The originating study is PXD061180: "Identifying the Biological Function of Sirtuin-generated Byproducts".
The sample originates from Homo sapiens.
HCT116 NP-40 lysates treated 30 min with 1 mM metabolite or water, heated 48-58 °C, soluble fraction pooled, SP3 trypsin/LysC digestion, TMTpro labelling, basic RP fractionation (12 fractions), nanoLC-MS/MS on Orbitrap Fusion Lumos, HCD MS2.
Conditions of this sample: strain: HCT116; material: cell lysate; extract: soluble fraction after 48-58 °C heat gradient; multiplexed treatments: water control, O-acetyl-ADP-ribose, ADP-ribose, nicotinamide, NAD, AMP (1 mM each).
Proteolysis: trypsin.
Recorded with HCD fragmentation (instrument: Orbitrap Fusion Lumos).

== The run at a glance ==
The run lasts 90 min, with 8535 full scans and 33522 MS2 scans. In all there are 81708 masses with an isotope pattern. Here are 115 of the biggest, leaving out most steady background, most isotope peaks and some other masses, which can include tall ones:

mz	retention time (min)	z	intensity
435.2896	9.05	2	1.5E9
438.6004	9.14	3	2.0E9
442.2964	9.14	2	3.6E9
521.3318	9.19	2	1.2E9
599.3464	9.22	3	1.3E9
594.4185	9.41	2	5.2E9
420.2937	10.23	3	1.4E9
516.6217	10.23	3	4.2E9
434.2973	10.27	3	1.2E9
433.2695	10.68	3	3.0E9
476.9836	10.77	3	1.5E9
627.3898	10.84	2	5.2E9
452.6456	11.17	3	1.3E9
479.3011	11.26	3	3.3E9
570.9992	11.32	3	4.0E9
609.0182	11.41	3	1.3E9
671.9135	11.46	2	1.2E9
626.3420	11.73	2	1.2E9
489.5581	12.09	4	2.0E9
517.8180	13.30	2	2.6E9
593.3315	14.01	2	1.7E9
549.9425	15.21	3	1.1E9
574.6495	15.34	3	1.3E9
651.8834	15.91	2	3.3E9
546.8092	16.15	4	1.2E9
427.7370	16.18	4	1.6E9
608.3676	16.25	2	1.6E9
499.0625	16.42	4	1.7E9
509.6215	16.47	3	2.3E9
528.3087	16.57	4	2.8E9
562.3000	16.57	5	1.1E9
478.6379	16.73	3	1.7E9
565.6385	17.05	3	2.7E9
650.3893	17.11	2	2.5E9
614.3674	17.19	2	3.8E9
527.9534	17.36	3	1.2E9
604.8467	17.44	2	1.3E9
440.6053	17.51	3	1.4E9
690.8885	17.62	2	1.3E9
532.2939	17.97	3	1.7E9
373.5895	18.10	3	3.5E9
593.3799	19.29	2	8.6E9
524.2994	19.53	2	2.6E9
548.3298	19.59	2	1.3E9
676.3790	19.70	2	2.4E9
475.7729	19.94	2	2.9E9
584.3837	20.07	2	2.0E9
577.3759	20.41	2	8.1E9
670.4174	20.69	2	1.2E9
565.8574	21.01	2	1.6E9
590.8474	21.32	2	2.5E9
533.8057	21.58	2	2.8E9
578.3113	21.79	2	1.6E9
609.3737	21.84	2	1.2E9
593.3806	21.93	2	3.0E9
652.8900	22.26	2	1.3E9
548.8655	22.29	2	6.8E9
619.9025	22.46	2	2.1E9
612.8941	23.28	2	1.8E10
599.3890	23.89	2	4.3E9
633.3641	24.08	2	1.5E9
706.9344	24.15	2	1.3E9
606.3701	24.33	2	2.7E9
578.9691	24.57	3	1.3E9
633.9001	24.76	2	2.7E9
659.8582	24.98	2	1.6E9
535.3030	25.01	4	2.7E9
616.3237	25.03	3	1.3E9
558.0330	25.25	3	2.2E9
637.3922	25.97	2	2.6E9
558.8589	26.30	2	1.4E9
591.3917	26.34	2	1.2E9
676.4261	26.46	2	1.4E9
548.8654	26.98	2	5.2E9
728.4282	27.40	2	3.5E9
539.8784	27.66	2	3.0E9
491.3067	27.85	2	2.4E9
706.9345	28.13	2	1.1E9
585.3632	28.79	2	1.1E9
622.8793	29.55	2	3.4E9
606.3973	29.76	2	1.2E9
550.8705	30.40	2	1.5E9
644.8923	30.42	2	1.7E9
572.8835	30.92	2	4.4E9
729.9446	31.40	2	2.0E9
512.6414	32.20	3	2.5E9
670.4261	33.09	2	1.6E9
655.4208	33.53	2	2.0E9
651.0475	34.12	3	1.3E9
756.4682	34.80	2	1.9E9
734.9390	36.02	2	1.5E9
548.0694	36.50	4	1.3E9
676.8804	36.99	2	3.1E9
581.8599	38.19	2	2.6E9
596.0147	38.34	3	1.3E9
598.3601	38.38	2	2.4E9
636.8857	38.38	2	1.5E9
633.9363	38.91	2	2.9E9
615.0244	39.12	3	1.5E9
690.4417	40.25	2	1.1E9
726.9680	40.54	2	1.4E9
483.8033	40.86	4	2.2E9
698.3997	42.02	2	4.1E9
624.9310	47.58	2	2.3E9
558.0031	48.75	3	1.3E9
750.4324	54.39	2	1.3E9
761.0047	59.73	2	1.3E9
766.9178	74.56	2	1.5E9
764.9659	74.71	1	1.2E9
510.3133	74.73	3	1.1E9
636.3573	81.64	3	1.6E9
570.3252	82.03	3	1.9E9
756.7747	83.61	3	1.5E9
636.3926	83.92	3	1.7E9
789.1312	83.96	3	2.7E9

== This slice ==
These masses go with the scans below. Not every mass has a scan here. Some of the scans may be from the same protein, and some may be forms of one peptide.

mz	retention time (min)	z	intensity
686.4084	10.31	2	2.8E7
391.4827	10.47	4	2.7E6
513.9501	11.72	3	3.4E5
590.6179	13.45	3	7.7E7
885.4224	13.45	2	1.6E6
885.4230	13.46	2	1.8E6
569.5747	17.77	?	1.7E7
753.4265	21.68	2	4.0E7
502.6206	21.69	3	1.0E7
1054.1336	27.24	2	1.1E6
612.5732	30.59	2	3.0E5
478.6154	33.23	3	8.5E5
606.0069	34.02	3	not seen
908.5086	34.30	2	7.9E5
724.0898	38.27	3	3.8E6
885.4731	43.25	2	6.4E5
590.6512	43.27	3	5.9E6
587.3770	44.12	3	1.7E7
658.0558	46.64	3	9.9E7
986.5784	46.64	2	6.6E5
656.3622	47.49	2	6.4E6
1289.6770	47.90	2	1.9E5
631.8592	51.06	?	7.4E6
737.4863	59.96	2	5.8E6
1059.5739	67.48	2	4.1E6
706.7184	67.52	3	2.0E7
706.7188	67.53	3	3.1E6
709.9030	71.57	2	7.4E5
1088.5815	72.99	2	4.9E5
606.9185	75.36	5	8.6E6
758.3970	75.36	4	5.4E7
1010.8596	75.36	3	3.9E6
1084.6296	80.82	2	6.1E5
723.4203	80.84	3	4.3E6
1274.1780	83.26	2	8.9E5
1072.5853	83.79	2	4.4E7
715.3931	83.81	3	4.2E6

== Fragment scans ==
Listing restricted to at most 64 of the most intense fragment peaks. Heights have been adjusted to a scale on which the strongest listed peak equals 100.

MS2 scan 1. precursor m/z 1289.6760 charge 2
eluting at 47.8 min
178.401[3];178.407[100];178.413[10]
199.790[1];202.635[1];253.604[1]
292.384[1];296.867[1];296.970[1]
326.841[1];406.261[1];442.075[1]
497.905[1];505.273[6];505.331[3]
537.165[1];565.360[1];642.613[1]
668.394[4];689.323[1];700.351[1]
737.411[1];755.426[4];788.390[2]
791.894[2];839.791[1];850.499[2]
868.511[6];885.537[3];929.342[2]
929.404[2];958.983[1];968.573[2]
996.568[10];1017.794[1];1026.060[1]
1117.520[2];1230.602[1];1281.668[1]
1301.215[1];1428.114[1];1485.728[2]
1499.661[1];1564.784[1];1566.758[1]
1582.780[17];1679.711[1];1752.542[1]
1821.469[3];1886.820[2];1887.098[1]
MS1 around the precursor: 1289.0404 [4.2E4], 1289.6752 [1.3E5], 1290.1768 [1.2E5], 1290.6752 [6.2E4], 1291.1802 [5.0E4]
Annotation:
m/z 1582.780: y16
m/z 996.568: b6
m/z 868.511: b5
m/z 505.273: y4
m/z 755.426: b4
m/z 668.394: b3
m/z 505.331: b2
m/z 1485.728: y15
m/z 968.573: a6
m/z 1117.520: y11
m/z 791.894: y16(2+)
m/z 788.390: y7
m/z 850.499: b5-H2O
m/z 406.261: b1
m/z 1230.602: y12
m/z 1564.784: y16-H2O
m/z 737.411: b4-H2O
Proposed peptide: (tmtpro)-TVYSLQPPSALSGGQPADTQTR
Probability: 0.99
Alternatives: none in contention
From: Small kinetochore-associated protein (KNSTRN, Q9Y448)

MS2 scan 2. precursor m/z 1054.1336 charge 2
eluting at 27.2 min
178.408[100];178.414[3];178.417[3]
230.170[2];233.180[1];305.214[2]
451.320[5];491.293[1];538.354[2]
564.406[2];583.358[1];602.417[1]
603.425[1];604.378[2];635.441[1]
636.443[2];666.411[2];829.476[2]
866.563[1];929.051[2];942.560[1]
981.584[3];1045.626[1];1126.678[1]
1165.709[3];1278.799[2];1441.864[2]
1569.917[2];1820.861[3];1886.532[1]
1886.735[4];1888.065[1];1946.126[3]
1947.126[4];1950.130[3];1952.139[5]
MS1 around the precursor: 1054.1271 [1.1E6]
Annotation:
m/z 451.320: y1
m/z 1165.709: b5
m/z 981.584: b3
m/z 538.354: y2
m/z 1278.799: b6
m/z 666.411: y3
m/z 305.214: whole tag
m/z 829.476: y4
m/z 1441.864: b7
m/z 1569.917: b8
m/z 942.560: y5
m/z 866.563: b2
m/z 1126.678: y7
m/z 583.358: b5(2+)
m/z 1045.626: p-NH3(2+)
Proposed peptide: (tmtpro)-K(tmtpro)EDALLYQSK(tmtpro)
Probability: 0.99
Alternatives: none in contention
From: Emerin (EMD, P50402)

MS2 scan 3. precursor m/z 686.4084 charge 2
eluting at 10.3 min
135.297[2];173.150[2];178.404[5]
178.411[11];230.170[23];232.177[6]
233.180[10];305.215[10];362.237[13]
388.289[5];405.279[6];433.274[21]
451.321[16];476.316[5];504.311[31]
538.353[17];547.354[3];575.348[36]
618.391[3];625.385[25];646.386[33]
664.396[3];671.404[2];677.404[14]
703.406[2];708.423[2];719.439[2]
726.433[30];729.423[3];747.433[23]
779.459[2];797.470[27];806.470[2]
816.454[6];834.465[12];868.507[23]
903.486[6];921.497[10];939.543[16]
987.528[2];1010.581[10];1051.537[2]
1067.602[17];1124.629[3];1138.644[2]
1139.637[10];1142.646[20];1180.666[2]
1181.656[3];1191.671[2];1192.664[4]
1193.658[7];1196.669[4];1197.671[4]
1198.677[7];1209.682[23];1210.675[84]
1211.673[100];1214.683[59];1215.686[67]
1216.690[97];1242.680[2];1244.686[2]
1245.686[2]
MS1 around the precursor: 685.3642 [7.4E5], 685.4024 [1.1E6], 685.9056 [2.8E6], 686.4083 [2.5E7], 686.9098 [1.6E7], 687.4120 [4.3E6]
Annotation:
m/z 575.348: b4
m/z 646.386: b5
m/z 504.311: b3
m/z 726.433: y4
m/z 797.470: y5
m/z 625.385: y3
m/z 868.507: y6
m/z 747.433: b6
m/z 433.274: b2
m/z 538.353: y2
m/z 451.321: y1
m/z 939.543: y7
m/z 677.404: p-H2O(2+)
m/z 362.237: b1
m/z 834.465: b7
m/z 305.215: whole tag
m/z 1010.581: y8
m/z 921.497: b8
m/z 816.454: b7-H2O
m/z 903.486: b8-H2O
m/z 405.279: a2
m/z 476.316: a3
m/z 547.354: a4
m/z 729.423: b6-H2O
m/z 618.391: a5
m/z 719.439: a6
m/z 806.470: a7
m/z 708.423: y4-H2O
m/z 779.459: y5-H2O
Proposed peptide: (tmtpro)-GAAAATSSK(tmtpro)
Probability: 0.99
Alternatives: none in contention
From: Leydig cell tumor 10 kDa protein homolog (C19orf53, Q9UNZ5)

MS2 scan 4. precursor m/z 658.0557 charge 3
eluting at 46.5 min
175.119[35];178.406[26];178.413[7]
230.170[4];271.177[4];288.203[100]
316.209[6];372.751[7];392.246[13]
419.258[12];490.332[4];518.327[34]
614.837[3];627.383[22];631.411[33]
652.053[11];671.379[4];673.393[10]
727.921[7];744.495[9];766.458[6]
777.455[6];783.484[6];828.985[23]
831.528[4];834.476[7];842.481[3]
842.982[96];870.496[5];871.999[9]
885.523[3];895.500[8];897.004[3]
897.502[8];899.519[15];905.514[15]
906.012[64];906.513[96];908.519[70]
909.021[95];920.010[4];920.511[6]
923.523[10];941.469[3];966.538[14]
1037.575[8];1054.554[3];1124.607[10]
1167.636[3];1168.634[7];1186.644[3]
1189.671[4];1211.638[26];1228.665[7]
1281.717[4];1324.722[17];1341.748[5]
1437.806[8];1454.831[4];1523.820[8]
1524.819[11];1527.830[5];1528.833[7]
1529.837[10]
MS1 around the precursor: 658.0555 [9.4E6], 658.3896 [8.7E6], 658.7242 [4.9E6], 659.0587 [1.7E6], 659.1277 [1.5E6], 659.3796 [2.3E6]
Annotation:
m/z 288.203: y2
m/z 842.982: b13(2+)
m/z 175.119: y1
m/z 518.327: b2
m/z 631.411: b3
m/z 1211.638: y11-NH3
m/z 627.383: y5
m/z 1324.722: y12-NH3
m/z 899.519: b14(2+)
m/z 966.538: y8-NH3
m/z 392.246: y6(2+)
m/z 419.258: b1
m/z 652.053: p-H2O(3+)
m/z 673.393: b10(2+)
m/z 1124.607: y10-NH3
m/z 744.495: b4
m/z 1437.806: y13-NH3
m/z 895.500: y7-NH3
m/z 1037.575: y9-NH3
m/z 1228.665: y11
m/z 727.921: y13(2+)
m/z 834.476: b13-NH3(2+)
m/z 777.455: y14(2+)
m/z 783.484: y6
m/z 766.458: y6-NH3
m/z 1341.748: y12
m/z 671.379: y12(2+)
m/z 1189.671: b9
m/z 1454.831: y13
m/z 271.177: y2-NH3
m/z 831.528: b5
m/z 490.332: a2
m/z 614.837: y11(2+)
Proposed peptide: (tmtpro)-NVIISSAAERPLEIR
Probability: 0.99
Alternatives: none in contention
From: Isoform 2 of Ribonuclease P protein subunit p30 (RPP30, P78346-2) (or a close relative)

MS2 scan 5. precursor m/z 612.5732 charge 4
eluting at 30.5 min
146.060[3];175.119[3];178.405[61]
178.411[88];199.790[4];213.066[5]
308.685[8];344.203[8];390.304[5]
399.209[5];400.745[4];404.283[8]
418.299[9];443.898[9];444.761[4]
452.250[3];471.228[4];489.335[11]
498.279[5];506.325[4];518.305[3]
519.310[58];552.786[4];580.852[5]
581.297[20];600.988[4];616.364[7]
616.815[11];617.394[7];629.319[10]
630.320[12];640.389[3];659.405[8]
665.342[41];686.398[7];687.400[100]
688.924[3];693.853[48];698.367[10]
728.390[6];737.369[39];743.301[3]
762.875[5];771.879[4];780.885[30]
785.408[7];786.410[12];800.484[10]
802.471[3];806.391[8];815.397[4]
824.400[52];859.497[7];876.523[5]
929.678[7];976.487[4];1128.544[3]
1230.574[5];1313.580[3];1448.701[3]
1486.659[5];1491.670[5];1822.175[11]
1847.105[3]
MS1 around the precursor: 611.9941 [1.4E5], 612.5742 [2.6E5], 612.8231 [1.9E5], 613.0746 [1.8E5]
Annotation: nothing assigned
Proposed peptide: no reliable match

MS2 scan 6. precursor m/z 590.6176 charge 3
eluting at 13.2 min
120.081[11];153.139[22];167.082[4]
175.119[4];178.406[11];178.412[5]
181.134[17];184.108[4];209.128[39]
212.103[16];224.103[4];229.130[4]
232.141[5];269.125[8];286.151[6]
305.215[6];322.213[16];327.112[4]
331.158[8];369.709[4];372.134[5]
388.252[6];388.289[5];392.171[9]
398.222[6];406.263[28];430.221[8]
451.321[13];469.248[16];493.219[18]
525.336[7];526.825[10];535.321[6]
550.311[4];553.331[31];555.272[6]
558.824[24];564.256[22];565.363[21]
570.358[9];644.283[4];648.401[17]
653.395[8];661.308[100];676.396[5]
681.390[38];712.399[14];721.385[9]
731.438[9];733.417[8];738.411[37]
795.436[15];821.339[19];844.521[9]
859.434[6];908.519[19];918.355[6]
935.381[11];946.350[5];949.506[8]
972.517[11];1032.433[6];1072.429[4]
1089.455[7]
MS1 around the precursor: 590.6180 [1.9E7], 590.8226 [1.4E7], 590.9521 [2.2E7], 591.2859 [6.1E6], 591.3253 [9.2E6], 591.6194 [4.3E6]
Annotation:
m/z 661.308: y6
m/z 681.390: b3
m/z 738.411: b4
m/z 553.331: b2
m/z 406.263: b1
m/z 564.256: y5
m/z 821.339: y7
m/z 493.219: y4
m/z 212.103: int PN
m/z 935.381: y8
m/z 120.081: F immonium
m/z 392.171: y3
m/z 721.385: b4-NH3
m/z 331.158: y6(2+)
m/z 269.125: int GPN
m/z 653.395: a3
m/z 949.506: b6
m/z 1089.455: y10
m/z 525.336: a2
m/z 535.321: b2-H2O
m/z 305.215: whole tag
m/z 1032.433: y9
m/z 918.355: y8-NH3
m/z 372.134: int PNC(cam)
m/z 232.141: y2
m/z 644.283: y6-NH3
m/z 1072.429: y10-NH3
m/z 184.108: int PN-CO
m/z 175.119: y1
Proposed peptide: (tmtpro)-TFQGPNC(cam)PATC(cam)GR
Probability: 0.99
Alternatives: none in contention
From: Angio-associated migratory cell protein (AAMP, Q13685)

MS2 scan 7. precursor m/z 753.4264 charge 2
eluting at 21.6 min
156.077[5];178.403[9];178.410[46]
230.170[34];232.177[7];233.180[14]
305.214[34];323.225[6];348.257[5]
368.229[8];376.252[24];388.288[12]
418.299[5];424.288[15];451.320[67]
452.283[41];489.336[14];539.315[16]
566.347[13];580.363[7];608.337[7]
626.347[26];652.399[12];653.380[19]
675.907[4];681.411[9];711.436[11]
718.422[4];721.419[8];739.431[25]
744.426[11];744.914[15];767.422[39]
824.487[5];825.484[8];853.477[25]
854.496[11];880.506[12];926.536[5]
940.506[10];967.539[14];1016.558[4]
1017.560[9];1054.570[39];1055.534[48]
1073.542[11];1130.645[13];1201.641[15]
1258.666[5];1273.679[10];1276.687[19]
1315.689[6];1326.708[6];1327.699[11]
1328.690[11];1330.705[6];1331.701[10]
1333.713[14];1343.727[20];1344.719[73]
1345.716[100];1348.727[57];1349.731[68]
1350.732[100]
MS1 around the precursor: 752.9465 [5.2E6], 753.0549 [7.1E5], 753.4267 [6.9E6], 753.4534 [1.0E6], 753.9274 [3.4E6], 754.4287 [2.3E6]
Annotation:
m/z 451.320: y1
m/z 1055.534: b7
m/z 452.283: b1
m/z 1054.570: y7
m/z 767.422: y4
m/z 305.214: whole tag
m/z 626.347: b3
m/z 739.431: b4
m/z 853.477: b5
m/z 653.380: y3
m/z 539.315: b2
m/z 424.288: a1
m/z 744.914: p-NH3(2+)
m/z 967.539: y6
m/z 566.347: y2
m/z 880.506: y5
m/z 711.436: a4
m/z 744.426: p-H2O(2+)
m/z 940.506: b6
m/z 825.484: a5
m/z 721.419: b4-H2O
m/z 608.337: b3-H2O
Proposed peptide: (tmtpro)-FSSINSDK(tmtpro)
Probability: 0.99
Alternatives: none in contention
From: Synergin gamma (SYNRG, Q9UMZ2)

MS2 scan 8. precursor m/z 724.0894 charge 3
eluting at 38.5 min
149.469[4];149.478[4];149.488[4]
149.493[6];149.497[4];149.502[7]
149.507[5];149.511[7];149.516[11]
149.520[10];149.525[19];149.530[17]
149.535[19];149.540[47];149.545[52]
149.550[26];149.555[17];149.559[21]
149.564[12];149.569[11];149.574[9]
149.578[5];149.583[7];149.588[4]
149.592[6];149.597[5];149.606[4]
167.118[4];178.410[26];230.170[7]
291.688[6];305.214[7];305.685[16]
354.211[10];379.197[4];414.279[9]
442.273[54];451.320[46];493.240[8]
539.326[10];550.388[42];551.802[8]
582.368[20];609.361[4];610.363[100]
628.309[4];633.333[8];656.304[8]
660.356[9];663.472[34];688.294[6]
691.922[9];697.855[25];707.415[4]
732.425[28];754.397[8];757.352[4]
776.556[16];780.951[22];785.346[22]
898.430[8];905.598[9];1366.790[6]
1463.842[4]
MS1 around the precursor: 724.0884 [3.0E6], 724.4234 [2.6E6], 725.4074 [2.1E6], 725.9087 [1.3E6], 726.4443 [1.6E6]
Annotation:
m/z 610.363: b3
m/z 442.273: b1
m/z 451.320: y1
m/z 550.388: y2
m/z 663.472: y3
m/z 732.425: y10(2+)
m/z 697.855: b10(2+)
m/z 780.951: y11(2+)
m/z 582.368: a3
m/z 776.556: y4
m/z 305.685: b3(2+)
m/z 354.211: b4(2+)
m/z 539.326: b2
m/z 414.279: a1
m/z 905.598: y5
m/z 493.240: int PPPSN
m/z 551.802: b8(2+)
m/z 633.333: b9(2+)
m/z 754.397: b11(2+)
m/z 656.304: int PPPSNY
m/z 305.214: whole tag
m/z 688.294: int PPSNYE
m/z 1366.790: y9
m/z 379.197: int PPPS
m/z 707.415: b4
m/z 1463.842: y10
Proposed peptide: (tmtpro)-HPAPPPSNYEILVK(tmtpro)
Probability: 0.99
Alternatives: none in contention
From: Exosome complex exonuclease RRP44 (DIS3, Q9Y2L1)

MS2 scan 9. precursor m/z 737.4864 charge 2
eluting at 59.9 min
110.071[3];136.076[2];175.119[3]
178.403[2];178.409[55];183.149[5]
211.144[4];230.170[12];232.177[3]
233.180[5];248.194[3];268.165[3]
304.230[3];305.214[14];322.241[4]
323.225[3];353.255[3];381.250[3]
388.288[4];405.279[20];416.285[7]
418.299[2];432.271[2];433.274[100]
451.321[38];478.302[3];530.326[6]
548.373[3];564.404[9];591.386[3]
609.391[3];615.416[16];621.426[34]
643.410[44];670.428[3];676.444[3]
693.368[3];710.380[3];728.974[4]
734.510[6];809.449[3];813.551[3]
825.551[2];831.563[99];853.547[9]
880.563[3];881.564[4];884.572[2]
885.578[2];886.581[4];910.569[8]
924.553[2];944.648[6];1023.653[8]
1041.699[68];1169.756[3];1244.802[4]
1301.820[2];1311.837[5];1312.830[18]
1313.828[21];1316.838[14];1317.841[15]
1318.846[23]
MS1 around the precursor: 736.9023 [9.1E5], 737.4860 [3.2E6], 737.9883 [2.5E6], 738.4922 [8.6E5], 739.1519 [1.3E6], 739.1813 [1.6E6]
Annotation:
m/z 433.274: b1
m/z 831.563: y5
m/z 1041.699: y7
m/z 643.410: b3
m/z 451.321: y1
m/z 621.426: y3
m/z 405.279: a1
m/z 615.416: a3
m/z 305.214: whole tag
m/z 564.404: y2
m/z 853.547: b5
m/z 910.569: b6
m/z 1023.653: b7
m/z 416.285: y5(2+)
m/z 944.648: y6
m/z 530.326: b2
m/z 734.510: y4
m/z 183.149: int PL-CO
m/z 728.974: p-NH3(2+)
m/z 211.144: int PL
m/z 478.302: int PLPLG
m/z 268.165: int PLG
m/z 381.250: int LPLG
m/z 591.386: int PLPLGL
m/z 825.551: a5
Proposed peptide: (tmtpro)-QPLPLGLK(tmtpro)
Probability: 0.80
Alternatives: (tmtpro)-QPLPLGIK(tmtpro), 0.20
These differ only by I and L, which have the same mass.
From: Isoform 2 of Ribonuclease P protein subunit p30 (RPP30, P78346-2) (or a close relative)

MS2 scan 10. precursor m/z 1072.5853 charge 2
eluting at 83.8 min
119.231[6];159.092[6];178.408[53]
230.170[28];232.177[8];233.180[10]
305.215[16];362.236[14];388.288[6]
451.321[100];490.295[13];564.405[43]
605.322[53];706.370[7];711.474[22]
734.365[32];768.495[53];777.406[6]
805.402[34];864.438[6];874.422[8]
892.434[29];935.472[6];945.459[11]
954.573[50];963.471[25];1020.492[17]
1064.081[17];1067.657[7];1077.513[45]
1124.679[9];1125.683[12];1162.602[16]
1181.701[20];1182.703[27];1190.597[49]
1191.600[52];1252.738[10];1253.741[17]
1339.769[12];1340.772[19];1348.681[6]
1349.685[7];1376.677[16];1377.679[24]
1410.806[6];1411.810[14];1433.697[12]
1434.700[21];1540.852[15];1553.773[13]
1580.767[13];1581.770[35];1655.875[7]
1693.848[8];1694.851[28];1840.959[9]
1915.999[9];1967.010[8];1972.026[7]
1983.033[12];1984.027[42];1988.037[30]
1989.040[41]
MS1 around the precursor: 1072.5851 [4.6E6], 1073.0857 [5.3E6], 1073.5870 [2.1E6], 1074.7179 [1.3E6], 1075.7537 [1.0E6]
Annotation:
m/z 451.321: y1
m/z 605.322: b3
m/z 768.495: y4
m/z 1191.600: b10 M+1
m/z 954.573: y5
m/z 1190.597: b10
m/z 1077.513: b9
m/z 564.405: y2
m/z 805.402: b5
m/z 734.365: b4
m/z 892.434: b6
m/z 1182.703: y8 M+1
m/z 963.471: b7
m/z 1377.679: b11 M+1
m/z 711.474: y3
m/z 1181.701: y8
m/z 1340.772: y10 M+1
m/z 1020.492: b8
m/z 1064.081: p-NH3(2+)
m/z 1162.602: a10
m/z 305.215: whole tag
m/z 1376.677: b11
m/z 362.236: b1
m/z 490.295: b2
m/z 1580.767: b13
m/z 1339.769: y10
m/z 1125.683: y7 M+1
m/z 1433.697: b12
m/z 945.459: b7-H2O
m/z 1252.738: y9
m/z 1124.679: y7
m/z 874.422: b6-H2O
m/z 1693.848: b14
m/z 1067.657: y6
m/z 1349.685: a11 M+1
m/z 706.370: a4
m/z 935.472: a7
m/z 159.092: W immonium
m/z 1348.681: a11
m/z 1410.806: y11
m/z 777.406: a5
m/z 864.438: a6
Proposed peptide: (tmtpro)-GQDEASAGGIWGFIK(tmtpro)
Probability: 0.99
Alternatives: none in contention
From: Protein PRRC1 (PRRC1, Q96M27)

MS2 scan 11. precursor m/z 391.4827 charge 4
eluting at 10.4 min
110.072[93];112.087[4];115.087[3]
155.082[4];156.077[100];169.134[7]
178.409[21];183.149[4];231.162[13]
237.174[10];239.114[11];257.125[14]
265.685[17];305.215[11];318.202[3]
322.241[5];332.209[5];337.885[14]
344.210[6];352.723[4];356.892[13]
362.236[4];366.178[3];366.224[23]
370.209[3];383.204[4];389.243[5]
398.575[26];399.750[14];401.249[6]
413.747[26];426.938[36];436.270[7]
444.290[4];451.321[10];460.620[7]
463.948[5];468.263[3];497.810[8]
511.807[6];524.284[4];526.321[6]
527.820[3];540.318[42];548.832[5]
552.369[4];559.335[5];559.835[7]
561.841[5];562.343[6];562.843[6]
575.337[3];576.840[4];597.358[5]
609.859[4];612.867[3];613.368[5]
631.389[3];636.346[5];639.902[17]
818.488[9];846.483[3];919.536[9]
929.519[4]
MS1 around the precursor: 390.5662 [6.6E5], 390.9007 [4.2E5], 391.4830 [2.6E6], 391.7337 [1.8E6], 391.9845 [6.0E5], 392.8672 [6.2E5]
Annotation:
m/z 156.077: y1
m/z 110.072: H immonium
m/z 540.318: b7-NH3(2+)
m/z 398.575: b8(3+)
m/z 413.747: b4-NH3(2+)
m/z 366.224: b7(3+)
m/z 257.125: y2
m/z 231.162: b1(2+)
m/z 239.114: y2-H2O
m/z 305.215: whole tag
m/z 436.270: b9(3+)
m/z 511.807: b6-NH3(2+)
m/z 344.210: b3(2+)
m/z 548.832: b7(2+)
m/z 636.346: int PERPVG
m/z 597.358: b8(2+)
m/z 524.284: y5
m/z 112.087: R-NH3 immonium
m/z 155.082: int GP
m/z 383.204: int PER
m/z 370.209: y3
Proposed peptide: (tmtpro)-RPERPVGPLTH
Probability: 0.99
Alternatives: none in contention
From: SH3 domain-containing kinase-binding protein 1 (SH3KBP1, Q96B97)

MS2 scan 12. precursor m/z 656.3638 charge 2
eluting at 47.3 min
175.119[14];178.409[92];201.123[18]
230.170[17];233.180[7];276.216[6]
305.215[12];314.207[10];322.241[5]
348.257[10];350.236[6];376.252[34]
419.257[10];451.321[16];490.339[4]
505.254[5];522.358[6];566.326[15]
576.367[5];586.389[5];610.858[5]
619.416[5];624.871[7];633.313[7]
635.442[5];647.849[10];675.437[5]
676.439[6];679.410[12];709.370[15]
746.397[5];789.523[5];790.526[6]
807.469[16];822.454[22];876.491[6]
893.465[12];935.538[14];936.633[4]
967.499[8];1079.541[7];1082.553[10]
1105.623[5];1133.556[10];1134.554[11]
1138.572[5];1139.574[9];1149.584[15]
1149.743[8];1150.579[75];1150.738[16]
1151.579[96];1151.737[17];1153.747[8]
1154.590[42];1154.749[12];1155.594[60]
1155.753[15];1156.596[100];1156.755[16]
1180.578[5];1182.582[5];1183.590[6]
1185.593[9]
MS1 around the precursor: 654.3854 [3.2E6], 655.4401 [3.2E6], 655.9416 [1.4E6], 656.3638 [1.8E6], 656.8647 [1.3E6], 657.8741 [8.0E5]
Annotation:
m/z 807.469: b4
m/z 566.326: b2
m/z 175.119: y1
m/z 679.410: b3
m/z 893.465: y7
m/z 305.215: whole tag
m/z 419.257: b1
m/z 647.849: p-NH3(2+)
m/z 967.499: b5
m/z 633.313: y5
m/z 505.254: y4
m/z 746.397: y6
Proposed peptide: (tmtpro)-NFLQC(cam)LGR
Probability: 0.90
Alternatives: none in contention
From: Rab proteins geranylgeranyltransferase component A 2 (CHML, P26374)

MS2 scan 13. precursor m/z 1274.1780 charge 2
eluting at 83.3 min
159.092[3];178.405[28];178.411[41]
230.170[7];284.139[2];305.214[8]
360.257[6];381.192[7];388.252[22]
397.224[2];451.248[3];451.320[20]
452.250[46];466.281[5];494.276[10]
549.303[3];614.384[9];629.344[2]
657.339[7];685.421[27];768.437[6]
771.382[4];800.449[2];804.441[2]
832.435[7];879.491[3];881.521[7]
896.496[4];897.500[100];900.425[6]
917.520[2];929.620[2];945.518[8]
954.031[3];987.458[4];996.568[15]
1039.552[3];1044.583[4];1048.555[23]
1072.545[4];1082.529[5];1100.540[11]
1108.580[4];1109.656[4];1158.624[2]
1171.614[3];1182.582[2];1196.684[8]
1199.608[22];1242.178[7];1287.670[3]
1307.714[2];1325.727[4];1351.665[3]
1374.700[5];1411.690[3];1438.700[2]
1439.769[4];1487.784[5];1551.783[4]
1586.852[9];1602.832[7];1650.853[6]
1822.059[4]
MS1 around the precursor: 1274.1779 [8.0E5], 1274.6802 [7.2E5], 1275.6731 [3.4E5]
Annotation:
m/z 897.500: y5
m/z 452.250: b1
m/z 685.421: y3
m/z 1048.555: y15(2+)
m/z 451.320: y1
m/z 996.568: y6
m/z 494.276: int PPWI
m/z 614.384: y2
m/z 1586.852: b11-CH4SO
m/z 945.518: b5
m/z 1196.684: y8
m/z 305.214: whole tag
m/z 381.192: int PPW
m/z 1602.832: y11
m/z 832.435: b4
m/z 657.339: int PPWIY
m/z 881.521: b5-CH4SO
m/z 1242.178: p-CH4SO(2+)
m/z 1650.853: b11
m/z 768.437: b4-CH4SO
m/z 1374.700: b9-CH4SO
m/z 1487.784: b10-CH4SO
m/z 1439.769: y10
m/z 1044.583: b6-CH4SO
m/z 1325.727: y9
m/z 771.382: int PPWIYN
m/z 1551.783: b10
m/z 1108.580: b6
m/z 1109.656: y7
m/z 159.092: W immonium
m/z 1351.665: b8
m/z 1039.552: y15-H2O(2+)
m/z 549.303: b2
m/z 879.491: y5-H2O
m/z 1287.670: b8-CH4SO
m/z 1438.700: b9
m/z 800.449: y4
m/z 1158.624: b7-CH4SO
m/z 804.441: a4
m/z 917.520: a5
m/z 284.139: int PW
m/z 1307.714: y9-H2O
m/z 397.224: int PWI
Proposed peptide: (tmtpro)-M(ox)PPWIYNESLVPDAYK(tmtpro)
Probability: 0.99
Alternatives: none in contention
From: Synergin gamma (SYNRG, Q9UMZ2)

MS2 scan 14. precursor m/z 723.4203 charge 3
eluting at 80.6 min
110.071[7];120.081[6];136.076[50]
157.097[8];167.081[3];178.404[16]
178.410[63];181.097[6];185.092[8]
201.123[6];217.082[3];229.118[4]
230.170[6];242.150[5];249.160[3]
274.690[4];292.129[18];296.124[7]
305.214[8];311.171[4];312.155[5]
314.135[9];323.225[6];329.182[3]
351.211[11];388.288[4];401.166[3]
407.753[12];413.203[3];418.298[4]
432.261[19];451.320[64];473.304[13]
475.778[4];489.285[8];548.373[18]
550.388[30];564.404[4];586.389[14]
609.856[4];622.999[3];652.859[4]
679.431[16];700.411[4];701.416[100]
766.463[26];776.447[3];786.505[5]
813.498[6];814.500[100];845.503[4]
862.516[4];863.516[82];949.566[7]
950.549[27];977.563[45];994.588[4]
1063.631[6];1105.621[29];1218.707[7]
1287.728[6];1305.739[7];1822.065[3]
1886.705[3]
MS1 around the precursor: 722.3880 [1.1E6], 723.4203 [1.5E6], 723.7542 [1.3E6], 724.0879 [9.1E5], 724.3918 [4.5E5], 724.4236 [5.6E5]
Annotation:
m/z 814.500: b5
m/z 701.416: b4
m/z 863.516: y5
m/z 451.320: y1
m/z 136.076: Y immonium
m/z 977.563: b6
m/z 550.388: y2
m/z 1105.621: b7
m/z 950.549: y6
m/z 766.463: y4
m/z 432.261: y5(2+)
m/z 292.129: int YQ
m/z 679.431: y3
m/z 586.389: b3
m/z 473.304: b2
m/z 314.135: int PSE
m/z 185.092: int SP
m/z 305.214: whole tag
m/z 157.097: int SP-CO
m/z 949.566: a6
m/z 296.124: int PSE-H2O
m/z 1218.707: b8
m/z 1305.739: b9
m/z 1063.631: y7
m/z 1287.728: b9-H2O
m/z 201.123: int LS
m/z 786.505: a5
m/z 242.150: int QL
m/z 229.118: int LD
m/z 845.503: y5-H2O
m/z 311.171: int QLS-H2O
m/z 475.778: y6(2+)
m/z 413.203: int PSEV
m/z 329.182: int QLS
m/z 401.166: int SPSE
m/z 217.082: int SE
m/z 167.081: int SP-H2O
Proposed peptide: (tmtpro)-PALDLYQLSPSEVK(tmtpro)
Probability: 0.99
Alternatives: none in contention
From: Phosphorylase b kinase regulatory subunit beta (PHKB, Q93100)

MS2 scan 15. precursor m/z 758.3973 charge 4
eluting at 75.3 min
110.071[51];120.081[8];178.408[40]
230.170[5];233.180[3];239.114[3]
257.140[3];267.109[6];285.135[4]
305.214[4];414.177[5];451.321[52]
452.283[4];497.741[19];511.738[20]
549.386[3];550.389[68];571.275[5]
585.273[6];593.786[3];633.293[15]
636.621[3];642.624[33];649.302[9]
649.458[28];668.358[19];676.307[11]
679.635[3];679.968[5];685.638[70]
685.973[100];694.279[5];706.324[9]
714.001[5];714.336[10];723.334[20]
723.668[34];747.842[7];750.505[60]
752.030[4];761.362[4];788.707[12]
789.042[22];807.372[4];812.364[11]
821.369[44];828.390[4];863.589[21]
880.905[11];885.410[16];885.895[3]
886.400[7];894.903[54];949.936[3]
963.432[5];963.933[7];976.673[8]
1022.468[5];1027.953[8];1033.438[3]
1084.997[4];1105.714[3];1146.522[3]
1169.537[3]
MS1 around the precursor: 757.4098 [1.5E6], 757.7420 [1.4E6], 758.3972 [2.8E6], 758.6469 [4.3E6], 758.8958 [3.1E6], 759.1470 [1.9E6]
Annotation:
m/z 685.973: b14(3+) M+1
m/z 685.638: b14(3+)
m/z 550.389: y2
m/z 750.505: y4
m/z 894.903: b12(2+)
m/z 451.321: y1
m/z 110.071: H immonium
m/z 821.369: b11(2+)
m/z 723.668: b15(3+) M+1
m/z 642.624: b13(3+)
m/z 649.458: y3
m/z 863.589: y5
m/z 511.738: b6(2+)
m/z 723.334: b15(3+)
m/z 668.358: b3
m/z 885.410: b5
m/z 812.364: b11-H2O(2+)
m/z 706.324: b9(2+)
m/z 649.302: b8(2+)
m/z 120.081: F immonium
m/z 976.673: y6
m/z 1027.953: b14(2+)
m/z 963.933: b13(2+) M+1
m/z 747.842: b10-H2O(2+)
m/z 585.273: b7(2+)
m/z 267.109: int HE
m/z 963.432: b13(2+)
m/z 414.177: int EFH
m/z 1022.468: b6
m/z 285.135: int HF
m/z 305.214: whole tag
m/z 828.390: b4
m/z 452.283: b1
m/z 1105.714: y7
m/z 1169.537: b7
m/z 885.895: b12-H2O(2+)
m/z 257.140: int HF-CO
m/z 239.114: int HE-CO
Proposed peptide: (tmtpro)-FTDC(cam)GHFQNTEFHELITVVK(tmtpro)
Probability: 0.99
Alternatives: none in contention
From: Serine hydrolase RBBP9 (RBBP9, O75884)

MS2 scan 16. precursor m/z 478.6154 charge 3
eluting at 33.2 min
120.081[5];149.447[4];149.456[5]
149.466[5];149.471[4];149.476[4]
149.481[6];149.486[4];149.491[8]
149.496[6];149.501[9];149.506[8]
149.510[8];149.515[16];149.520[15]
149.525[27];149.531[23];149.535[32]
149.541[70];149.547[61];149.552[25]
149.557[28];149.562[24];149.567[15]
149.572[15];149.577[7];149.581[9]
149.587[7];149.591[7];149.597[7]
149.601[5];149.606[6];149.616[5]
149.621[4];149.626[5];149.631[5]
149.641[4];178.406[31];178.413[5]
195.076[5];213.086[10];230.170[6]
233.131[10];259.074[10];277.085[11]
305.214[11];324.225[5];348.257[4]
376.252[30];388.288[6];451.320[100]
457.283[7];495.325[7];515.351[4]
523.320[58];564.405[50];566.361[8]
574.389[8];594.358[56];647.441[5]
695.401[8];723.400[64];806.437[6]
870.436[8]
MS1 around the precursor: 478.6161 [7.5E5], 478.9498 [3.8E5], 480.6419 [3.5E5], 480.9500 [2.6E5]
Annotation:
m/z 451.320: y1
m/z 723.400: b4
m/z 523.320: b2
m/z 594.358: b3
m/z 564.405: y2
m/z 376.252: b1
m/z 305.214: whole tag
m/z 695.401: a4
m/z 566.361: a3
m/z 870.436: b5
m/z 457.283: p-CH4SO(3+)
m/z 495.325: a2
m/z 806.437: b5-CH4SO
m/z 647.441: y3-CH4SO
m/z 120.081: F immonium
m/z 348.257: a1
Proposed peptide: (tmtpro)-AFAEM(ox)LK(tmtpro)
Probability: 0.99
Alternatives: none in contention
From: Tropomodulin-3 (TMOD3, Q9NYL9)

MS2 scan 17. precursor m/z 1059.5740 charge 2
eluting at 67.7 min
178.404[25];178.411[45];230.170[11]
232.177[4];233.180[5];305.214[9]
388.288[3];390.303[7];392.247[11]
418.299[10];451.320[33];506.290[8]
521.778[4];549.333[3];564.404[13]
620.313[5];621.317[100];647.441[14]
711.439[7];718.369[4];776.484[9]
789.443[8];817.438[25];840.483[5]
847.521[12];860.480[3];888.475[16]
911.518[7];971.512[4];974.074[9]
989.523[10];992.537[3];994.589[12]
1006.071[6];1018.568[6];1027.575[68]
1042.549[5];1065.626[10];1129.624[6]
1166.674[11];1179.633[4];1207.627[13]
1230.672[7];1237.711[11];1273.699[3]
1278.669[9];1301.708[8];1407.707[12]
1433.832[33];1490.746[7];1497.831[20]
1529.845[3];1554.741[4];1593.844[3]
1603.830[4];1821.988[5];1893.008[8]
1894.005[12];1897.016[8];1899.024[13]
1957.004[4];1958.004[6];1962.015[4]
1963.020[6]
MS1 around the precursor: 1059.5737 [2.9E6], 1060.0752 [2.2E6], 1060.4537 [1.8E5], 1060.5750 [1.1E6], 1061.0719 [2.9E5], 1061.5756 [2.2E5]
Relative to scan 16, the neutral mass is about 684.31 Da heavier. Recurring here: that scan's y1 and y2. Moved by the same mass: that scan's b2 to 1207.627 (b9 here), b3 to 1278.669 (b10 here), b4 to 1407.707 (b11 here), b5 to 1554.741 (b12 here).
Annotation:
m/z 621.317: b3
m/z 1027.575: p-CH4SO(2+)
m/z 451.320: y1
m/z 1433.832: y11-CH4SO
m/z 817.438: b5
m/z 1497.831: y11
m/z 888.475: b6
m/z 647.441: y3-CH4SO
m/z 1207.627: b9
m/z 564.404: y2
m/z 847.521: y5-CH4SO
m/z 994.589: y6-CH4SO
m/z 1407.707: b11
m/z 1237.711: y9-CH4SO
m/z 1166.674: y8-CH4SO
m/z 392.247: b1
m/z 1065.626: y7-CH4SO
m/z 989.523: b7
m/z 305.214: whole tag
m/z 1278.669: b10
m/z 776.484: y4-CH4SO
m/z 1301.708: y9
m/z 506.290: b2
m/z 789.443: a5
m/z 711.439: y3
m/z 911.518: y5
m/z 1490.746: b12-CH4SO
m/z 1230.672: y8
m/z 1129.624: y7
m/z 840.483: y4
m/z 1042.549: b8-H2O
m/z 971.512: b7-H2O
m/z 1603.830: b13-CH4SO
m/z 1554.741: b12
m/z 718.369: b4
m/z 1179.633: a9
m/z 860.480: a6
Proposed peptide: (tmtpro)-SNDPVATAFAEM(ox)LK(tmtpro)
Probability: 0.99
Alternatives: none in contention
From: Tropomodulin-3 (TMOD3, Q9NYL9)

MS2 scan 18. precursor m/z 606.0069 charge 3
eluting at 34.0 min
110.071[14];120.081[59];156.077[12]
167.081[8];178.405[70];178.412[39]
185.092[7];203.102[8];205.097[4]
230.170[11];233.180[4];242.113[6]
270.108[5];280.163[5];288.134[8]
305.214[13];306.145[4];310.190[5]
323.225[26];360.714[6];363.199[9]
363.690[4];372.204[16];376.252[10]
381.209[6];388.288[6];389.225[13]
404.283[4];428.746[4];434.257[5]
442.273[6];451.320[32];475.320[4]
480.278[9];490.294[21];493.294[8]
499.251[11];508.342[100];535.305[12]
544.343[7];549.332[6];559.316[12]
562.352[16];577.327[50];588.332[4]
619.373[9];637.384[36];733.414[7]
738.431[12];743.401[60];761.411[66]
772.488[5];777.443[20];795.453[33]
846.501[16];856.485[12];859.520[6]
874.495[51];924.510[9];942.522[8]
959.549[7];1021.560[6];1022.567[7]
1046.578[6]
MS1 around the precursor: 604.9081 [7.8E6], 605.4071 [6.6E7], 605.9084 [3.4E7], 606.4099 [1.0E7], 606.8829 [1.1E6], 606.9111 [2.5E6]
Annotation:
m/z 508.342: y2
m/z 761.411: b5
m/z 743.401: b5-H2O
m/z 120.081: F immonium
m/z 874.495: b6
m/z 577.327: b3
m/z 637.384: y3
m/z 795.453: y5
m/z 451.320: y1
m/z 490.294: b2
m/z 777.443: y5-H2O
m/z 846.501: a6
m/z 389.225: y5-H2O(2+)
m/z 305.214: whole tag
m/z 559.316: b3-H2O
m/z 738.431: y4
m/z 856.485: b6-H2O
m/z 376.252: b1
m/z 924.510: y6-H2O
m/z 619.373: y3-H2O
m/z 942.522: y6
m/z 288.134: int FGT-H2O
m/z 167.081: int SP-H2O
m/z 185.092: int SP
m/z 733.414: a5
m/z 1022.567: b7 M+1
m/z 360.714: y4-H2O(2+)
m/z 1021.560: b7
m/z 549.332: a3
m/z 310.190: y3-H2O(2+)
m/z 205.097: int FG
m/z 306.145: int FGT
Proposed peptide: (tmtpro)-ANSPSLFGTEGK(tmtpro)
Probability: 0.99
Alternatives: none in contention
From: SH3 domain-containing kinase-binding protein 1 (SH3KBP1, Q96B97)

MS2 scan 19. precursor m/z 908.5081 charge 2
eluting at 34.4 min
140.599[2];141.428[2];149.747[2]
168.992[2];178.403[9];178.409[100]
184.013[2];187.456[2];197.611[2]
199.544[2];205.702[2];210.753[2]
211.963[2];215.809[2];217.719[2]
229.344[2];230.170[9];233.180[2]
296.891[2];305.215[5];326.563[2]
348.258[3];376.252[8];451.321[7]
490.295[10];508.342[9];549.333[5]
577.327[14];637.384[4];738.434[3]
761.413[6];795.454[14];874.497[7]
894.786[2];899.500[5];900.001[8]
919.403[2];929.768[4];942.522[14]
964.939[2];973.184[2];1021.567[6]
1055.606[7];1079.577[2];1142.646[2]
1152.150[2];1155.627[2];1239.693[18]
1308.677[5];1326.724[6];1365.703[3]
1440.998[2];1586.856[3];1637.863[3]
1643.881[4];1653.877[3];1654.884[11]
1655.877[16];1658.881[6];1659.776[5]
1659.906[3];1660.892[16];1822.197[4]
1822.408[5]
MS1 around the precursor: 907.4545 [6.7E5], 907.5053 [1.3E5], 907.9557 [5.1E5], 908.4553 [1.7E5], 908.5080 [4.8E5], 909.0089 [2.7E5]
Same neutral mass as scan 18, in a different charge state and at about the same time. The peaks in common include scan 18's b6, b7, y1, y2, y3, y4, y5 and y6.
Annotation:
m/z 1239.693: y9
m/z 942.522: y6
m/z 577.327: b3
m/z 795.454: y5
m/z 490.295: b2
m/z 508.342: y2
m/z 900.001: p-NH3(2+)
m/z 376.252: b1
m/z 1055.606: y7
m/z 874.497: b6
m/z 451.321: y1
m/z 761.413: b5
m/z 1021.567: b7
m/z 1326.724: y10
m/z 1308.677: b10
m/z 899.500: p-H2O(2+)
m/z 305.215: whole tag
m/z 549.333: a3
m/z 637.384: y3
m/z 738.434: y4
m/z 348.258: a1
m/z 1365.703: b11
m/z 1142.646: y8
Proposed peptide: (tmtpro)-ANSPSLFGTEGK(tmtpro)
Probability: 0.99
Alternatives: none in contention
From: SH3 domain-containing kinase-binding protein 1 (SH3KBP1, Q96B97)

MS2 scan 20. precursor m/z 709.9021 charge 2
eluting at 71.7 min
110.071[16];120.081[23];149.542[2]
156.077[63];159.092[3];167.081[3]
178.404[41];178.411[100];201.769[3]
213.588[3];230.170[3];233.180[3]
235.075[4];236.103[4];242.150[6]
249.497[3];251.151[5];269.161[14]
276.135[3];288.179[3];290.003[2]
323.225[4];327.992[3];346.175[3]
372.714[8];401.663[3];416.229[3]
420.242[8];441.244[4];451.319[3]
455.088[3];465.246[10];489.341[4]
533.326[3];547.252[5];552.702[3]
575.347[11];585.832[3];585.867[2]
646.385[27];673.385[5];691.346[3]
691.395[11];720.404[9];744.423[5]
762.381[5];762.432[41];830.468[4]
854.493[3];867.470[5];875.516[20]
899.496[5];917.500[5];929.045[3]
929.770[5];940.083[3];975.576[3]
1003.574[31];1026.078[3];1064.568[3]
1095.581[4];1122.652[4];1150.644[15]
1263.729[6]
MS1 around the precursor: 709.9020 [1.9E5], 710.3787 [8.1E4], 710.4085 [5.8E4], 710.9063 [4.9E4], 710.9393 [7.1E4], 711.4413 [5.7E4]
Annotation:
m/z 156.077: y1
m/z 762.432: b5
m/z 1003.574: b7
m/z 120.081: F immonium
m/z 875.516: b6
m/z 110.071: H immonium
m/z 1150.644: b8
m/z 269.161: y2
m/z 691.395: b4
m/z 420.242: b1
m/z 1263.729: b9
m/z 242.150: int IQ
m/z 673.385: b4-H2O
m/z 744.423: b5-H2O
m/z 251.151: y2-H2O
m/z 1122.652: a8
m/z 975.576: a7
m/z 276.135: int QF
m/z 416.229: y3
m/z 533.326: b2
Proposed peptide: (tmtpro)-DIGTAIQFLH
Probability: 0.99
Alternatives: none in contention
From: MAP kinase-activated protein kinase 3 (MAPKAPK3, Q16644)

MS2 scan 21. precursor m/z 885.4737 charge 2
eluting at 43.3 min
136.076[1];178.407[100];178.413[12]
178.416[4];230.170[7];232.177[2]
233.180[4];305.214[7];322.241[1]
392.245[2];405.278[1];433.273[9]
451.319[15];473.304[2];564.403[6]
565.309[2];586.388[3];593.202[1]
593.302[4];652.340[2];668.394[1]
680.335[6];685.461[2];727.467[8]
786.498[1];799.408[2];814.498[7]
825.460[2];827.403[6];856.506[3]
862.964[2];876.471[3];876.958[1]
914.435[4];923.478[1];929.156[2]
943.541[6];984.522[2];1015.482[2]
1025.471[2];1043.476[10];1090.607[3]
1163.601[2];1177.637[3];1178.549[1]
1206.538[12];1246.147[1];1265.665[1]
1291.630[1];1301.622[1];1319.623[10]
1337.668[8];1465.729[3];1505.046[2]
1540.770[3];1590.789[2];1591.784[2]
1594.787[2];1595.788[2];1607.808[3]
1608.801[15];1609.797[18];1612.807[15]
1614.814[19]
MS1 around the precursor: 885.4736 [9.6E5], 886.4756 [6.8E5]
Annotation:
m/z 451.319: y1
m/z 1206.538: b7
m/z 1043.476: b6
m/z 1319.623: b8
m/z 433.273: b1
m/z 1337.668: y8
m/z 727.467: y3
m/z 305.214: whole tag
m/z 827.403: b4
m/z 943.541: y5
m/z 564.403: y2
m/z 680.335: b3
m/z 593.302: b2
m/z 914.435: b5
m/z 1177.637: y7
m/z 876.471: p-H2O(2+)
m/z 1090.607: y6
m/z 856.506: y4
m/z 799.408: a4
m/z 1015.482: a6
m/z 1025.471: b6-H2O
m/z 565.309: a2
m/z 652.340: a3
m/z 405.278: a1
m/z 1178.549: a7
m/z 876.958: p-NH3(2+)
m/z 1291.630: a8
m/z 136.076: Y immonium
m/z 1301.622: b8-H2O
Proposed peptide: (tmtpro)-QC(cam)SFSEYLK(tmtpro)
Probability: 0.99
Alternatives: none in contention
From: Rab proteins geranylgeranyltransferase component A 2 (CHML, P26374)

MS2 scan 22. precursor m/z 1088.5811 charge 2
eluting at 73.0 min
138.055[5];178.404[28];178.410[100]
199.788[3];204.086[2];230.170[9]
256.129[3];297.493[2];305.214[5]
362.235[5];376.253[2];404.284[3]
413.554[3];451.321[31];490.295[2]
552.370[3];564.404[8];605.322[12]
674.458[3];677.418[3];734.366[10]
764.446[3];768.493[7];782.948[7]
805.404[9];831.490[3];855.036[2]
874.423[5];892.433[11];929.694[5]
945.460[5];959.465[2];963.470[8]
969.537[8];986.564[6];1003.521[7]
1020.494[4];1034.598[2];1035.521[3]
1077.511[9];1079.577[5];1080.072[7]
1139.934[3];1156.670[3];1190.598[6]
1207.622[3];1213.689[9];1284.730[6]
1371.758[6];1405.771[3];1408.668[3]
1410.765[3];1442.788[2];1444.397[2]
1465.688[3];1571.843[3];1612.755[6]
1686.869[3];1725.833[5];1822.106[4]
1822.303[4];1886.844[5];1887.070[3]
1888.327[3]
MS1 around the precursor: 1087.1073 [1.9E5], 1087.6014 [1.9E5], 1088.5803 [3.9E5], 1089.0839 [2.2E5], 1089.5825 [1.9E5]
Against scan 10, this peptide measures about 31.99 Da heavier. Shared peaks include scan 10's b6, b7, b8, b9, b10, y1, y2 and y4. Shifted by that mass: scan 10's b11 to 1408.668, b12 to 1465.688, b13 to 1612.755, b14 to 1725.833, y5 to 986.564.
Annotation:
m/z 451.321: y1
m/z 605.322: b3
m/z 892.433: b6
m/z 734.366: b4
m/z 805.404: b5
m/z 1077.511: b9
m/z 1213.689: y8
m/z 564.404: y2
m/z 963.470: b7
m/z 969.537: y5-NH3
m/z 768.493: y4
m/z 1080.072: p-NH3(2+)
m/z 1190.598: b10
m/z 1612.755: b13
m/z 1284.730: y9
m/z 1371.758: y10
m/z 986.564: y5
m/z 305.214: whole tag
m/z 874.423: b6-H2O
m/z 362.235: b1
m/z 1725.833: b14
m/z 1079.577: p-H2O(2+)
m/z 945.460: b7-H2O
m/z 1020.494: b8
m/z 1408.668: b11
m/z 1465.688: b12
m/z 1571.843: y12
m/z 1156.670: y7
m/z 1686.869: y13
m/z 490.295: b2
m/z 1442.788: y11
Proposed peptide: (tmtpro)-GQDEASAGGIW(diox)GFIK(tmtpro)
Probability: 0.90
Alternatives: none in contention
From: Protein PRRC1 (PRRC1, Q96M27)

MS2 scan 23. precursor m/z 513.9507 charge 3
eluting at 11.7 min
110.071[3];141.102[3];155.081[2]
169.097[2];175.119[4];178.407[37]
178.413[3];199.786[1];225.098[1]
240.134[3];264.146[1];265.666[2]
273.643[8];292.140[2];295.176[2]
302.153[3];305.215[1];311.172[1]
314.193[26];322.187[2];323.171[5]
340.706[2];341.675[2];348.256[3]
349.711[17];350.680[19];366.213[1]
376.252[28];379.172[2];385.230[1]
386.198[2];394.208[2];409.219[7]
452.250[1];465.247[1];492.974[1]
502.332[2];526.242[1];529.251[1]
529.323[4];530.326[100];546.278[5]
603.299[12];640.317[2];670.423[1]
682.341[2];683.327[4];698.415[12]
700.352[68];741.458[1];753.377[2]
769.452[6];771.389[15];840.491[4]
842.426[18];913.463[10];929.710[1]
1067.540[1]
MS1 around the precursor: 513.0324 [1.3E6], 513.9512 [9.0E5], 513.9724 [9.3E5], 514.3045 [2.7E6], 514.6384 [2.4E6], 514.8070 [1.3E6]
Annotation:
m/z 530.326: b3
m/z 700.352: y6
m/z 376.252: b1
m/z 350.680: y6(2+)
m/z 842.426: y8
m/z 771.389: y7
m/z 603.299: y5
m/z 698.415: b5
m/z 913.463: y9
m/z 273.643: y4(2+)
m/z 409.219: y3
m/z 769.452: b6
m/z 323.171: int PGPA
m/z 546.278: y4
m/z 683.327: y6-NH3
m/z 840.491: b7
m/z 175.119: y1
m/z 110.071: H immonium
m/z 240.134: int PAA
m/z 348.256: a1
m/z 302.153: y5(2+)
m/z 141.102: int PA-CO
m/z 292.140: int PGH
m/z 169.097: int PA
m/z 341.675: y6-H2O(2+)
m/z 386.198: y7(2+)
m/z 682.341: y6-H2O
m/z 394.208: int PGPAA
m/z 155.081: int PG
m/z 322.187: y2
m/z 379.172: int PGHS
m/z 502.332: a3
m/z 753.377: y7-H2O
m/z 529.251: y4-NH3
m/z 465.247: int PGPAAA
m/z 670.423: a5
m/z 1067.540: y11
m/z 311.172: int PAAA
m/z 305.215: whole tag
m/z 225.098: int HS
m/z 741.458: a6
m/z 526.242: int PGHSF
Proposed peptide: (tmtpro)-APGPAAAPGHSFR
Probability: 0.99
Alternatives: none in contention
From: Diacylglycerol kinase theta (DGKQ, P52824)

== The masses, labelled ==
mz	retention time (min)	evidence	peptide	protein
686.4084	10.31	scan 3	(tmtpro)-GAAAATSSK(tmtpro)	C19orf53
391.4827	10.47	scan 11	(tmtpro)-RPERPVGPLTH	SH3KBP1
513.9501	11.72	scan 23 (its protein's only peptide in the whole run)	(tmtpro)-APGPAAAPGHSFR	DGKQ (rests on one peptide)
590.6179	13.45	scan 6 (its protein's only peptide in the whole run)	(tmtpro)-TFQGPNC(cam)PATC(cam)GR	AAMP (rests on one peptide)
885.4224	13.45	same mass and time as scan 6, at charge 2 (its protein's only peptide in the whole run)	(tmtpro)-TFQGPNC(cam)PATC(cam)GR	AAMP (rests on one peptide)
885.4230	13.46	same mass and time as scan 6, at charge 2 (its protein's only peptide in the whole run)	(tmtpro)-TFQGPNC(cam)PATC(cam)GR	AAMP (rests on one peptide)
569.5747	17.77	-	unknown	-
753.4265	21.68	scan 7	(tmtpro)-FSSINSDK(tmtpro)	SYNRG
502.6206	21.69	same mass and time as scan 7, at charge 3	(tmtpro)-FSSINSDK(tmtpro)	SYNRG
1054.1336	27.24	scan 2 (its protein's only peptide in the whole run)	(tmtpro)-K(tmtpro)EDALLYQSK(tmtpro)	EMD (rests on one peptide)
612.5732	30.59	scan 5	unknown	-
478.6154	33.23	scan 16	(tmtpro)-AFAEM(ox)LK(tmtpro)	TMOD3
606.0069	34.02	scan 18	(tmtpro)-ANSPSLFGTEGK(tmtpro)	SH3KBP1
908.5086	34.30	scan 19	(tmtpro)-ANSPSLFGTEGK(tmtpro)	SH3KBP1
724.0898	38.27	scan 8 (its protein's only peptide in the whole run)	(tmtpro)-HPAPPPSNYEILVK(tmtpro)	DIS3 (rests on one peptide)
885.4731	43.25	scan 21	(tmtpro)-QC(cam)SFSEYLK(tmtpro)	CHML
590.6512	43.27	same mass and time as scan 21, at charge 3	(tmtpro)-QC(cam)SFSEYLK(tmtpro)	CHML
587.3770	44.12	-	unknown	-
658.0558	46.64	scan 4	(tmtpro)-NVIISSAAERPLEIR	RPP30 (or a close relative)
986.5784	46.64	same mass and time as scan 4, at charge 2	(tmtpro)-NVIISSAAERPLEIR	RPP30 (or a close relative)
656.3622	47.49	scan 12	(tmtpro)-NFLQC(cam)LGR	CHML
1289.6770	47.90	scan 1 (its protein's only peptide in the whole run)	(tmtpro)-TVYSLQPPSALSGGQPADTQTR	KNSTRN (rests on one peptide)
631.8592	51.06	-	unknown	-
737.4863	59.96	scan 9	(tmtpro)-QPLPLGLK(tmtpro) (I or L uncertain)	RPP30 (or a close relative)
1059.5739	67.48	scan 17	(tmtpro)-SNDPVATAFAEM(ox)LK(tmtpro)	TMOD3
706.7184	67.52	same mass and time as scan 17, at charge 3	(tmtpro)-SNDPVATAFAEM(ox)LK(tmtpro)	TMOD3
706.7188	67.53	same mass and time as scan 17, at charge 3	(tmtpro)-SNDPVATAFAEM(ox)LK(tmtpro)	TMOD3
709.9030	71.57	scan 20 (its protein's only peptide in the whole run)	(tmtpro)-DIGTAIQFLH	MAPKAPK3 (rests on one peptide)
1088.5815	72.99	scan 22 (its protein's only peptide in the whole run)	(tmtpro)-GQDEASAGGIW(diox)GFIK(tmtpro)	PRRC1 (rests on one peptide)
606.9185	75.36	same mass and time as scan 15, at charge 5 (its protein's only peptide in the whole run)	(tmtpro)-FTDC(cam)GHFQNTEFHELITVVK(tmtpro)	RBBP9 (rests on one peptide)
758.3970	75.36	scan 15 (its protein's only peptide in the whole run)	(tmtpro)-FTDC(cam)GHFQNTEFHELITVVK(tmtpro)	RBBP9 (rests on one peptide)
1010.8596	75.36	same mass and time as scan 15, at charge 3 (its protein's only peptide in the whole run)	(tmtpro)-FTDC(cam)GHFQNTEFHELITVVK(tmtpro)	RBBP9 (rests on one peptide)
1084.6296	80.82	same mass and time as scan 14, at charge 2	(tmtpro)-PALDLYQLSPSEVK(tmtpro)	PHKB
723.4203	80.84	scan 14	(tmtpro)-PALDLYQLSPSEVK(tmtpro)	PHKB
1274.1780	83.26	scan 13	(tmtpro)-M(ox)PPWIYNESLVPDAYK(tmtpro)	SYNRG
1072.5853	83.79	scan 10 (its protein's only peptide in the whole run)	(tmtpro)-GQDEASAGGIWGFIK(tmtpro)	PRRC1 (rests on one peptide)
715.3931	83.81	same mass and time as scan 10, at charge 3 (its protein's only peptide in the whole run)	(tmtpro)-GQDEASAGGIWGFIK(tmtpro)	PRRC1 (rests on one peptide)

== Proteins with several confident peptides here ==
- Scans 4 and 9: 2 peptides of Isoform 2 of Ribonuclease P protein subunit p30 (RPP30, P78346-2). These scans cover residues 184-198 and 284-291 of its 322 residues. Each could also come from a close relative.
- Scans 7 and 13: 2 peptides of Synergin gamma (SYNRG, Q9UMZ2). These scans cover residues 289-304 and 784-791 of its 1314 residues.
- Scans 11, 18 and 19: 2 peptides of SH3 domain-containing kinase-binding protein 1 (SH3KBP1, Q96B97). These scans cover residues 421-431 and 585-596 of its 665 residues.
- Scans 12 and 21: 2 peptides of Rab proteins geranylgeranyltransferase component A 2 (CHML, P26374). These scans cover residues 319-327 and 362-369 of its 656 residues.
- Scans 16 and 17: 2 peptides of Tropomodulin-3 (TMOD3, Q9NYL9). These scans cover residues 239-252 of its 352 residues.